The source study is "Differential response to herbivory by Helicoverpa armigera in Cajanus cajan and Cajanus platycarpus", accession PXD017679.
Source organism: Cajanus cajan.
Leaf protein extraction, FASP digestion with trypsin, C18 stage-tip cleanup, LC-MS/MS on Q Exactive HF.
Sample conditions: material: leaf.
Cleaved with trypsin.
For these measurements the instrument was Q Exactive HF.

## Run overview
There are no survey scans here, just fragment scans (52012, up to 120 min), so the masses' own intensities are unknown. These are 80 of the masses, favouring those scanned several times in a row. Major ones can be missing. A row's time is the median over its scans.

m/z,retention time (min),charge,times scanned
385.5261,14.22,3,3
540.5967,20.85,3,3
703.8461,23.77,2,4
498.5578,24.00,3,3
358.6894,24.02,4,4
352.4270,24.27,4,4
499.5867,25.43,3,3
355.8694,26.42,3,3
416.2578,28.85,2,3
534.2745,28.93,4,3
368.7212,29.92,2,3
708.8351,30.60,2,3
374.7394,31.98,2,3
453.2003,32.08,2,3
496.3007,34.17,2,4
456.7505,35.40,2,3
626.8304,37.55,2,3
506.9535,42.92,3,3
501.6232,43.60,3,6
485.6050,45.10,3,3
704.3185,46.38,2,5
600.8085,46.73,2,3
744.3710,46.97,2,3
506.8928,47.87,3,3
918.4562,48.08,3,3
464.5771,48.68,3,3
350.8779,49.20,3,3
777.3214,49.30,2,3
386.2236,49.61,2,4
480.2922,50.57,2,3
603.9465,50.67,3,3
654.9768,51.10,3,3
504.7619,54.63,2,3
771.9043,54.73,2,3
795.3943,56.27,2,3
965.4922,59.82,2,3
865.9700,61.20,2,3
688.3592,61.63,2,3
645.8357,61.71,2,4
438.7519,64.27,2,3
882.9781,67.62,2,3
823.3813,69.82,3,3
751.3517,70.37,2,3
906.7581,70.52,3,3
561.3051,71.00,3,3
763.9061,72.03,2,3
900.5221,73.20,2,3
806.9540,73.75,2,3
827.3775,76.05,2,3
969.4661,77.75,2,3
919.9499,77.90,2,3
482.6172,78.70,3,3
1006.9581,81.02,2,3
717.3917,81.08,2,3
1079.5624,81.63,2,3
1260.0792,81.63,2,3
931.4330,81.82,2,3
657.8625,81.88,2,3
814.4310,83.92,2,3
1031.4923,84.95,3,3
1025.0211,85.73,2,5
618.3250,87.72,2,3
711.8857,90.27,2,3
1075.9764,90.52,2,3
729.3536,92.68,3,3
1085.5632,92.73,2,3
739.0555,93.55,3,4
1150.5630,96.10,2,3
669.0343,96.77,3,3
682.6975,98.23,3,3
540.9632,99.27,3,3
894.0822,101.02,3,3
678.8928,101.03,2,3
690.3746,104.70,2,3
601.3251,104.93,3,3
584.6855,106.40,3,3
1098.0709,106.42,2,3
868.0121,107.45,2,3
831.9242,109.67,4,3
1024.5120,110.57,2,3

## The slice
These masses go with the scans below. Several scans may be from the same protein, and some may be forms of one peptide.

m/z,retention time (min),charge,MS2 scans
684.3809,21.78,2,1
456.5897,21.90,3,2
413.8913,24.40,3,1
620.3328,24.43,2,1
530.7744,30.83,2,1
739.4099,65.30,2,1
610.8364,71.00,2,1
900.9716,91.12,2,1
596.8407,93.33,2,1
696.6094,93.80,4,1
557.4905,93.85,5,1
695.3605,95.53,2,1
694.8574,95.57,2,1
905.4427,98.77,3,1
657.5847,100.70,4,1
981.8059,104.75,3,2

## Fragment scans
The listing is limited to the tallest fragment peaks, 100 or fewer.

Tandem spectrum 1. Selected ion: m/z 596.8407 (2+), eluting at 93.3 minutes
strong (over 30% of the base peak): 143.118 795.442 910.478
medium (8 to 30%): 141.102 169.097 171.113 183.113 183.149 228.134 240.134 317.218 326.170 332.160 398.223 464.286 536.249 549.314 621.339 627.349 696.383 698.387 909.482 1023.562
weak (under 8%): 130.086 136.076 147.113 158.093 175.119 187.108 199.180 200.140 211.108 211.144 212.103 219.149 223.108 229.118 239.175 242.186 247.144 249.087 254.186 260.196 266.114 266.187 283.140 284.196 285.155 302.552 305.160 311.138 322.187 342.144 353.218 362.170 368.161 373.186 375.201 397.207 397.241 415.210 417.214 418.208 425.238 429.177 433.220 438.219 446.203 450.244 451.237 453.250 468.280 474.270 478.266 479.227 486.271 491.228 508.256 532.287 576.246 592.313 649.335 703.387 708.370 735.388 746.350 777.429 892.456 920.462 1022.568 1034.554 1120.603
Suggested sequence: GLLNPAYFGLK
Certainty: 99%
Annotation:
ion	m/z
y1	147.113
y2	260.196
y3	317.218
y4	464.286
y5	627.349
y6	698.387
y7	795.442
y7^2	398.223
y8	909.482
y9	1022.568
b2	171.113
b3	284.196
y1-NH3	130.086
y2-H2O	242.186
y8-NH3	892.456
b3-H2O	266.187
b5-NH3	478.266
a2	143.118
int PA-CO	141.102
int PA	169.097
int LN-CO	200.140
int NP	212.103
int LN	228.134
int NPA	283.140
int YF	311.138
int PAY	332.160
int YFG	368.161
int NPAY	446.203
int PAYF	479.227
int PAYFG	536.249
int PAYFGL	649.335
immonium Y	136.076

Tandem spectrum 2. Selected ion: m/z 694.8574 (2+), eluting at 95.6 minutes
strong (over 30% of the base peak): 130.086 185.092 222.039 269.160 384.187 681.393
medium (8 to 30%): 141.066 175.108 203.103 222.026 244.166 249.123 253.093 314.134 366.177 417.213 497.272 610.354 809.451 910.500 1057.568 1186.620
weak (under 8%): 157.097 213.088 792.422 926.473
Suggested sequence: TTEFTQAIIDHL
Certainty: 99%
Annotation:
ion	m/z
y2	269.160
y3	384.187
y4	497.272
y5	610.354
y6	681.393
y7	809.451
y8	910.500
y9	1057.568
y10	1186.620
b2	203.103
y3-H2O	366.177
y7-NH3	792.422
b2-H2O	185.092
b3-H2O	314.134
a2	175.108
int FT	249.123
int DH	253.093

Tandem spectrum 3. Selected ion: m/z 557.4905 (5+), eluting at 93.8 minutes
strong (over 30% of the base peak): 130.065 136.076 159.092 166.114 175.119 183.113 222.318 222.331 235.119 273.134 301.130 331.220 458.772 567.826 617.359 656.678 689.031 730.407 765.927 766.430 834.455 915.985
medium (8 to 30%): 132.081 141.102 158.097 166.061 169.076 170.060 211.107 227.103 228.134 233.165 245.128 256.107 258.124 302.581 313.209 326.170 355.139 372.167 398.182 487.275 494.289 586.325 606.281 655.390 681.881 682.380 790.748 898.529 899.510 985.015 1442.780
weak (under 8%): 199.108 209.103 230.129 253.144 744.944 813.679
Suggested sequence: INWAAYPHYHAPEVFAPFILDRR
Certainty: 99%
Annotation:
ion	m/z
y1	175.119
y2	331.220
y2^2	166.114
y7^2	458.772
y8^2	494.289
y9^2	567.826
y10^2	617.359
y11^2	681.881
y12^2	730.407
y12^3	487.275
y13^2	765.927
y14^2	834.455
y15^2	915.985
y16^3	656.678
y17^3	689.031
y20^3	790.748
b2	228.134
y2-H2O	313.209
y5-NH3	655.390
y7-H2O	898.529
y7-NH3	899.510
y12-NH3	1442.780
b2-NH3	211.107
int PE-CO	199.108
int HA	209.103
int PE	227.103
int WA-CO	230.129
int PH	235.119
int PF	245.128
int WA	258.124
int NW-CO	273.134
int NW	301.130
int PEV	326.170
int NWA	372.167
int YPH	398.182
int PFILD	586.325
int PHYHA	606.281
immonium Y	136.076
immonium W	159.092
y11^2 iso1	682.380
y13^2 iso1	766.430

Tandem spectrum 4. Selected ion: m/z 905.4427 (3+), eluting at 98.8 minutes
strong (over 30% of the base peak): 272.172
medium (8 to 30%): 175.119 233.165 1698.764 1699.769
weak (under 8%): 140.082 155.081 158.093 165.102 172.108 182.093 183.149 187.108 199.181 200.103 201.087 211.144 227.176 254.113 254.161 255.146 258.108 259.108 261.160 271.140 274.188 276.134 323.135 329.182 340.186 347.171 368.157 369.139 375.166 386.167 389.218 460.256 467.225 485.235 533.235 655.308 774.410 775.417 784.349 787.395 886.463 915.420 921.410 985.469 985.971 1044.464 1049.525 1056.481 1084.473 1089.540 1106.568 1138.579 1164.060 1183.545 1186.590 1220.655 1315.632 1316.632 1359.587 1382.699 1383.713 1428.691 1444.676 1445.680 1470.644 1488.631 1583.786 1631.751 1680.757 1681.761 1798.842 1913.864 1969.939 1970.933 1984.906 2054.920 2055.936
Suggested sequence: IFQAADVPIEWEEHYVGTEIDPR
Certainty: 99%
Annotation:
ion	m/z
y1	175.119
y2	272.172
y7	787.395
y8	886.463
y9	1049.525
y10	1186.590
y11	1315.632
y12	1444.676
y16	1969.939
y16^2	985.469
b2	261.160
b3	389.218
b4	460.256
y1-NH3	158.093
y2-H2O	254.161
y2-NH3	255.146
a2	233.165
int QA-CO	172.108
int PI-CO	183.149
int QA	200.103
int PI	211.144
int AAD	258.108
int QAA	271.140
int FQ	276.134
int PIE	340.186
int FQA	347.171
int QAAD	386.167
int PIEWE	655.308
int PIEWEE	784.349
y11 iso1	1316.632
y12 iso1	1445.680
y16 iso1	1970.933

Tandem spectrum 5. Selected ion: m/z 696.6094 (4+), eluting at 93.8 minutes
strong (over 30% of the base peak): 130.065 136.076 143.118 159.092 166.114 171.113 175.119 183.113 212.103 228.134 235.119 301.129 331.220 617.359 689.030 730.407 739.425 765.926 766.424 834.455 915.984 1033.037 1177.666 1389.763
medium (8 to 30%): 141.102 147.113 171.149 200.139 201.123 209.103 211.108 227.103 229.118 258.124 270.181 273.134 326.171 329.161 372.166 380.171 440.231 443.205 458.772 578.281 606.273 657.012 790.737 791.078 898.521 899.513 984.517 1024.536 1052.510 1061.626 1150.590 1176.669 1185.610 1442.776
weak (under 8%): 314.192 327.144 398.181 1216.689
The same neutral mass as scan 3, in a different charge state and at about the same time. Shared peaks include scan 3's y7^2, y10^2, y12^2, y13^2, y14^2, y15^2, y17^3 and y20^3.
Suggested sequence: INWAAYPHYHAPEVFAPFILDRR
Certainty: 99%
Annotation:
ion	m/z
y1	175.119
y2	331.220
y2^2	166.114
y7^2	458.772
y10^2	617.359
y12^2	730.407
y13^2	765.926
y14^2	834.455
y15^2	915.984
y16^2	984.517
y17^2	1033.037
y17^3	689.030
y20^2	1185.610
y20^3	790.737
b2	228.134
y2-NH3	314.192
y7-H2O	898.521
y7-NH3	899.513
y10-NH3	1216.689
y12-NH3	1442.776
y17-NH3^2	1024.536
b2-NH3	211.108
a2	200.139
int EV-CO	201.123
int HA	209.103
int PE	227.103
int EV	229.118
int PH	235.119
int WA	258.124
int NW-CO	273.134
int NW	301.129
int PEV	326.171
int WAA	329.161
int NWA	372.166
int YPH	398.181
int NWAA	443.205
immonium Y	136.076
immonium W	159.092
y13^2 iso1	766.424

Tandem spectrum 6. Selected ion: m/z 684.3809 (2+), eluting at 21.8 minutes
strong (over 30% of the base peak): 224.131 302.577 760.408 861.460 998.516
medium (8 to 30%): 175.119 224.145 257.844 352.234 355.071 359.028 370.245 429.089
Suggested sequence: KLQHTHTTFVR
Certainty: 90%
Annotation:
ion	m/z
y1	175.119
y6	760.408
y7	861.460
y8	998.516
b3	370.245
b3-H2O	352.234

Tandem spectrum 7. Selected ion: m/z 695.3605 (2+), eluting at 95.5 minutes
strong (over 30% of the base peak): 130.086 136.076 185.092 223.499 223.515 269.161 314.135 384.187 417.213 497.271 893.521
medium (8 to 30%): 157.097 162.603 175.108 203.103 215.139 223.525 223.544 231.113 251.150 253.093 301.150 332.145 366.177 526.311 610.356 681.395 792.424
Suggested sequence: TTEFTQAIIDHL picked at isotope +1
Certainty: 99%
Annotation:
ion	m/z
y2	269.161
y3	384.187
y4	497.271
y5	610.356
y6	681.395
b2	203.103
b3	332.145
y2-H2O	251.150
y3-H2O	366.177
y7-NH3	792.424
b2-H2O	185.092
b3-H2O	314.135
a2	175.108
int DH	253.093
int TQA	301.150

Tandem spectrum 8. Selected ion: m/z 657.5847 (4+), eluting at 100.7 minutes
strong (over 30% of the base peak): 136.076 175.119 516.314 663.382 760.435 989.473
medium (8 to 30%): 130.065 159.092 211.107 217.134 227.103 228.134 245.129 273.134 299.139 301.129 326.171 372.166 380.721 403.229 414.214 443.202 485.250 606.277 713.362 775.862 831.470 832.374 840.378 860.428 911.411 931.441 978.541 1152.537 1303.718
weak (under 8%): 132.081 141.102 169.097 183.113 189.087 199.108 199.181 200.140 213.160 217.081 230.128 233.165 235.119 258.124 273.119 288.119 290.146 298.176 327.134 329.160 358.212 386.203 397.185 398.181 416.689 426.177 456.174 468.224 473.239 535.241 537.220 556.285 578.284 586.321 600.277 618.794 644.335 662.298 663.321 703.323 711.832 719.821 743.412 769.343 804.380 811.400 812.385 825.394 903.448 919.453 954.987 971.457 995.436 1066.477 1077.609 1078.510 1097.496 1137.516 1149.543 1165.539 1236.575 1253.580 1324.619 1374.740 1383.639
Compared with scan 5, this peptide measures about 156.10 Da lighter. Shared peaks include that scan's b2 and y1. Shifted by that mass, divided by the ion's charge: scan 5's y7^2 to 380.721 (y6^2 here), y17^2 to 954.987 (y16^2 here).
Suggested sequence: INWAAYPHYHAPEVFAPFILDR
Certainty: 99%
Annotation:
ion	m/z
y1	175.119
y2	290.146
y3	403.229
y4	516.314
y5	663.382
y6	760.435
y6^2	380.721
y7	831.470
y8	978.541
y9	1077.609
y12	1374.740
y16^2	954.987
b2	228.134
b3	414.214
b4	485.250
b5	556.285
b10	1253.580
b11	1324.619
b13^2	775.862
b14^2	825.394
y2-NH3	273.119
y3-NH3	386.203
y6-NH3	743.412
b2-NH3	211.107
b3-NH3	397.185
b4-NH3	468.224
a2	200.140
int AP-CO	141.102
int AP	169.097
int PE-CO	199.108
int PF-CO	217.134
int PE	227.103
int WA-CO	230.128
int PH	235.119
int PF	245.129
int WA	258.124
int NW-CO	273.134
int NW	301.129
int PEV	326.171
int WAA	329.160
int PFI	358.212
int NWA	372.166
int YPH	398.181
int NWAA	443.202
int PEVF	473.239
int PHYH	535.241
int PFILD	586.321
int PHYHA	606.277
immonium Y	136.076
immonium W	159.092

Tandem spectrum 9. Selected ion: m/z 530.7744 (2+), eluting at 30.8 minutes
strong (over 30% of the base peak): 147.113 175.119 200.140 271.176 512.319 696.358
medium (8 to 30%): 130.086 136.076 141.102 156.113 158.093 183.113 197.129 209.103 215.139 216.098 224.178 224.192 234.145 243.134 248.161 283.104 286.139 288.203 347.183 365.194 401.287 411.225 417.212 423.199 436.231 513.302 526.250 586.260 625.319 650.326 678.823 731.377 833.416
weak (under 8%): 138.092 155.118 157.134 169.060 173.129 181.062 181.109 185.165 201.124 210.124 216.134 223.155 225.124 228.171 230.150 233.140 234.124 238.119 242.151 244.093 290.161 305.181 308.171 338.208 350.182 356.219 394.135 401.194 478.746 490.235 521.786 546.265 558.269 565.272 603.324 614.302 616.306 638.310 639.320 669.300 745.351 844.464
Suggested sequence: NLHAVDYTK
Certainty: 99%
Annotation:
ion	m/z
y1	147.113
y2	248.161
y3	411.225
y4	526.250
y5	625.319
y6	696.358
y7	833.416
y7^2	417.212
b3	365.194
b4	436.231
b6	650.326
y1-NH3	130.086
y2-H2O	230.150
b2-H2O	210.124
b3-H2O	347.183
a2	200.140
int AVD	286.139
int HAV	308.171
int HAVD	423.199
immonium Y	136.076

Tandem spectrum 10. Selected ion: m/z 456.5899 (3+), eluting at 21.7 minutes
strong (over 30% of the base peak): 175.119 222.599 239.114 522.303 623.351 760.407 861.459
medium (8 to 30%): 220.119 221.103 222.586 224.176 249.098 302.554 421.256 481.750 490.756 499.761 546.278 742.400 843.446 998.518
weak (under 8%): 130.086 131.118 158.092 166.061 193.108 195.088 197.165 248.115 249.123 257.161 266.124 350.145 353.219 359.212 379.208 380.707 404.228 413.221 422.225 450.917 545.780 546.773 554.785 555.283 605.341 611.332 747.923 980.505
The same neutral mass as scan 6, in a different charge state and at about the same time. Shared peaks include scan 6's y1, y6, y7 and y8.
Suggested sequence: KLQHTHTTFVR
Certainty: 99%
Annotation:
ion	m/z
y1	175.119
y3	421.256
y4	522.303
y5	623.351
y6	760.407
y6^2	380.707
y7	861.459
y8	998.518
y8^2	499.761
y1-NH3	158.092
y2-NH3	257.161
y3-NH3	404.228
y5-H2O	605.341
y6-H2O	742.400
y7-H2O	843.446
y7-H2O^2	422.225
y8-H2O	980.505
y8-H2O^2	490.756
y9-H2O^2	554.785
y9-NH3^2	555.283
y10-H2O^2	611.332
b2-H2O	224.176
b3-NH3	353.219
precursor-NH3^3	450.917
int HT-H2O	221.103
int HT	239.114
int TF	249.123
int QH	266.124
int LQH	379.208

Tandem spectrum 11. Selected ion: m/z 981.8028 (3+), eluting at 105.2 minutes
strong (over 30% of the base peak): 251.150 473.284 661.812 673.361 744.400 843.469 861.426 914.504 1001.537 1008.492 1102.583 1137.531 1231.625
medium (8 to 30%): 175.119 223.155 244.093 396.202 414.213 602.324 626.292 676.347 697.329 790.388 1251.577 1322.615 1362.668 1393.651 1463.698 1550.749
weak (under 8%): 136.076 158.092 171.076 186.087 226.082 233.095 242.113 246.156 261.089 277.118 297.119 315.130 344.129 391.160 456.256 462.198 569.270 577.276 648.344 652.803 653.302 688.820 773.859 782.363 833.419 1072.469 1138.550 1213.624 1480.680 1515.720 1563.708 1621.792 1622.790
Suggested sequence: HLYYVNAFENAASTMETSAVAAENIAR
Certainty: 99%
Annotation:
ion	m/z
y1	175.119
y2	246.156
y4	473.284
y5	602.324
y6	673.361
y7	744.400
y8	843.469
y9	914.504
y10	1001.537
y11	1102.583
y12	1231.625
y13	1362.668
y15	1550.749
y16	1621.792
b2	251.150
b3	414.213
b4	577.276
b5	676.347
b6	790.388
b7	861.426
b8	1008.492
b9	1137.531
b9^2	569.270
b10	1251.577
b10^2	626.292
b11	1322.615
b11^2	661.812
b12	1393.651
b12^2	697.329
b13	1480.680
y1-NH3	158.092
y4-NH3	456.256
y12-H2O	1213.624
b3-H2O	396.202
b11-H2O^2	652.803
b11-NH3^2	653.302
b12-NH3^2	688.820
b14-H2O	1563.708
b14-H2O^2	782.363
a2	223.155
int NA	186.087
int EN-H2O	226.082
int TM	233.095
int EN	244.093
int ME	261.089
int FE	277.118
int ENA-H2O	297.119
int ENA	315.130
int FEN	391.160
int NAFE	462.198
immonium Y	136.076
y16 iso1	1622.790

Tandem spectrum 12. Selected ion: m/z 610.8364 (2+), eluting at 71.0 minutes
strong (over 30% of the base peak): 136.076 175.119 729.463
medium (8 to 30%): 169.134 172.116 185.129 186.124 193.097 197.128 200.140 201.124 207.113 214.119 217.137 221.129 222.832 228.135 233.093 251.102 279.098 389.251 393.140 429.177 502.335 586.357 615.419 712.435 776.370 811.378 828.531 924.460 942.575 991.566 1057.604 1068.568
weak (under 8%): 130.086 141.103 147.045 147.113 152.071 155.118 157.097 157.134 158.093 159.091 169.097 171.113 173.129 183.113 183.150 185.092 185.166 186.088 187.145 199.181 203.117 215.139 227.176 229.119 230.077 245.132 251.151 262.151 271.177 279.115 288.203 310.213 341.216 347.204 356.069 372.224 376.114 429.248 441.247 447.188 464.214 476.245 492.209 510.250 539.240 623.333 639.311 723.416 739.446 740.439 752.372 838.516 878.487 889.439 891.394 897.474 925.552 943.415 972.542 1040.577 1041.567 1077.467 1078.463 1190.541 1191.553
Suggested sequence: YDNVNLITIR
Certainty: 99%
Annotation:
ion	m/z
y1	175.119
y2	288.203
y3	389.251
y4	502.335
y5	615.419
y6	729.463
y7	828.531
y8	942.575
y9	1057.604
b2	279.098
b3	393.140
b4	492.209
y1-NH3	158.093
y2-NH3	271.177
y3-NH3	372.224
y6-NH3	712.435
y8-NH3	925.552
y9-NH3	1040.577
b3-NH3	376.114
a2	251.102
a4	464.214
int NV-CO	186.124
int IT-CO	187.145
int IT-H2O	197.128
int LI-CO	199.181
int NL-CO	200.140
int NV	214.119
int IT	215.139
int LI	227.176
int NL	228.135
int DN	230.077
int NLI	341.216
int NVNL	441.247
immonium Y	136.076
Likely interfering peptide: MLSPVILGEDHYETAR (3+, m/z 610.97): b2 245.132, y3 347.204, y4 476.245, y5 639.311, y6 776.370, y7 891.394, y9 1077.467, y10 1190.541

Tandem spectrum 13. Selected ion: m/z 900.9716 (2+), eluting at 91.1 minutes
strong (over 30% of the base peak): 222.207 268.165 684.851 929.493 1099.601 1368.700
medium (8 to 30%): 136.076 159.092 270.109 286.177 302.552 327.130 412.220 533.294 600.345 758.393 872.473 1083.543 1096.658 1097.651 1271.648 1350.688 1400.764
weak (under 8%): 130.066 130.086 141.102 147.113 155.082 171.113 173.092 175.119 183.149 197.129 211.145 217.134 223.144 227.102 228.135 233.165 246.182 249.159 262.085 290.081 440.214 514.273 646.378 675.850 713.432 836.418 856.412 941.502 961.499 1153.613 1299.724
Suggested sequence: no confident match

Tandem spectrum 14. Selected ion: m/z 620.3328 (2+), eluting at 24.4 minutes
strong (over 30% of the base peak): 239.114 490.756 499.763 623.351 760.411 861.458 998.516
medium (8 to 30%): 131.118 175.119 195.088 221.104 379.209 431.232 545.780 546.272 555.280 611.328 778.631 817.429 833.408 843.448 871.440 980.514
Compared with scan 6, this peptide measures about 128.10 Da lighter. The peaks in common include scan 6's y1, y6, y7 and y8.
Suggested sequence: LQHTHTTFVR
Certainty: 99%
Annotation:
ion	m/z
y1	175.119
y5	623.351
y6	760.411
y7	861.458
y7^2	431.232
y8	998.516
y8^2	499.763
b3	379.209
y7-H2O	843.448
y8-H2O	980.514
y8-H2O^2	490.756
y9-NH3^2	555.280
precursor-H2O^2	611.328
int HT-H2O	221.104
int HT	239.114

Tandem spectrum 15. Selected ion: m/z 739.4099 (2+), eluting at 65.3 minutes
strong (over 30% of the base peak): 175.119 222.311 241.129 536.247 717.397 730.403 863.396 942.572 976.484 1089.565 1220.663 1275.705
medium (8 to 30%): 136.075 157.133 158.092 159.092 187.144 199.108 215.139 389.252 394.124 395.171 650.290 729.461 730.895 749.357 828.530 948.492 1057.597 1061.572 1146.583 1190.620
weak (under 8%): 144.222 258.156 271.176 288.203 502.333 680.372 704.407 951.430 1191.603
Relative to scan 12, the neutral mass is about 257.15 Da heavier. Shared peaks include scan 12's y1, y2, y3, y4, y6, y7, y8 and y9. Shifted by that mass: scan 12's b2 to 536.247 (b4 here), b3 to 650.290 (b5 here), b4 to 749.357 (b6 here).
Suggested sequence: TRYDNVNLITIR
Certainty: 99%
Annotation:
ion	m/z
y1	175.119
y2	288.203
y3	389.252
y4	502.333
y6	729.461
y7	828.530
y8	942.572
y9	1057.597
y10	1220.663
b2	258.156
b4	536.247
b5	650.290
b6	749.357
b7	863.396
b8	976.484
b9	1089.565
b10	1190.620
y1-NH3	158.092
y2-NH3	271.176
y11-NH3^2	680.372
b2-NH3	241.129
a8	948.492
a9	1061.572
precursor-H2O^2	730.403
precursor-NH3^2	730.895
int IT-CO	187.144
int IT	215.139
immonium Y	136.075

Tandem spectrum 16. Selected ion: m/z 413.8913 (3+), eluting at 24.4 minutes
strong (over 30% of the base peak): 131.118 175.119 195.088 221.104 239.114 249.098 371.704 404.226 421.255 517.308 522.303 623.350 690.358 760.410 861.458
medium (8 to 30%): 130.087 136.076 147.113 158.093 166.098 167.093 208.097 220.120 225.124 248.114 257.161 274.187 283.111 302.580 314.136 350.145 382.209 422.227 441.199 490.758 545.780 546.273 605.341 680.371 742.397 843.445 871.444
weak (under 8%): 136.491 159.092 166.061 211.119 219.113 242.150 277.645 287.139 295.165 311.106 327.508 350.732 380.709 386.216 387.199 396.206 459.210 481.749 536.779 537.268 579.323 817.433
Same neutral mass as scan 14, in a different charge state and at about the same time. Recurring here: that scan's y1, y5, y6 and y7.
Suggested sequence: LQHTHTTFVR
Certainty: 99%
Annotation:
ion	m/z
y1	175.119
y2	274.187
y3	421.255
y4	522.303
y5	623.350
y6	760.410
y6^2	380.709
y7	861.458
b2	242.150
y1-NH3	158.093
y2-NH3	257.161
y3-NH3	404.226
y5-H2O	605.341
y6-H2O	742.397
y6-H2O^2	371.704
y7-H2O	843.445
y7-H2O^2	422.227
y8-H2O^2	490.758
b2-NH3	225.124
int HT-CO	211.119
int HT-H2O	221.104
int HT	239.114

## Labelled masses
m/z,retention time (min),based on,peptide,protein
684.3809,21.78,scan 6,KLQHTHTTFVR,Prenylcysteine oxidase (A0A151RY30)
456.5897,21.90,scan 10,KLQHTHTTFVR,Prenylcysteine oxidase (A0A151RY30)
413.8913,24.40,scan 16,LQHTHTTFVR,Prenylcysteine oxidase (A0A151RY30)
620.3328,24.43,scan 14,LQHTHTTFVR,Prenylcysteine oxidase (A0A151RY30)
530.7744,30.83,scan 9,NLHAVDYTK,Prenylcysteine oxidase (A0A151RY30)
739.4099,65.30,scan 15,TRYDNVNLITIR,Isopropylmalate dehydrogenase-like domain-containing protein (A0A151TIX6)
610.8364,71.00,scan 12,YDNVNLITIR,Isopropylmalate dehydrogenase-like domain-containing protein (A0A151TIX6)
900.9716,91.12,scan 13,not assigned,-
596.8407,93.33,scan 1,GLLNPAYFGLK,Prenylcysteine oxidase (A0A151RY30)
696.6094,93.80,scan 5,INWAAYPHYHAPEVFAPFILDRR,Prenylcysteine oxidase (A0A151RY30)
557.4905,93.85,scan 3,INWAAYPHYHAPEVFAPFILDRR,Prenylcysteine oxidase (A0A151RY30)
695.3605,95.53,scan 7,TTEFTQAIIDHL picked at isotope +1,Isopropylmalate dehydrogenase-like domain-containing protein (A0A151TIX6)
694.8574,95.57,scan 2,TTEFTQAIIDHL,Isopropylmalate dehydrogenase-like domain-containing protein (A0A151TIX6)
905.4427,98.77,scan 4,IFQAADVPIEWEEHYVGTEIDPR,Isopropylmalate dehydrogenase-like domain-containing protein (A0A151TIX6)
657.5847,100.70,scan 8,INWAAYPHYHAPEVFAPFILDR,Prenylcysteine oxidase (A0A151RY30)
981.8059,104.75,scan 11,HLYYVNAFENAASTMETSAVAAENIAR,Prenylcysteine oxidase (A0A151RY30)

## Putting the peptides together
- Scans 1, 3, 5, 6, 8, 9, 10, 11, 14 and 16: 7 peptides of Prenylcysteine oxidase (KK1_030922, A0A151RY30). These scans cover residues 94-102, 340-361 and 422-471 of its 501 residues.
- Scans 2, 4, 7, 12 and 15: 4 peptides of Isopropylmalate dehydrogenase-like domain-containing protein (KK1_013309, A0A151TIX6). These scans cover residues 49-71, 131-142 and 347-358 of its 358 residues.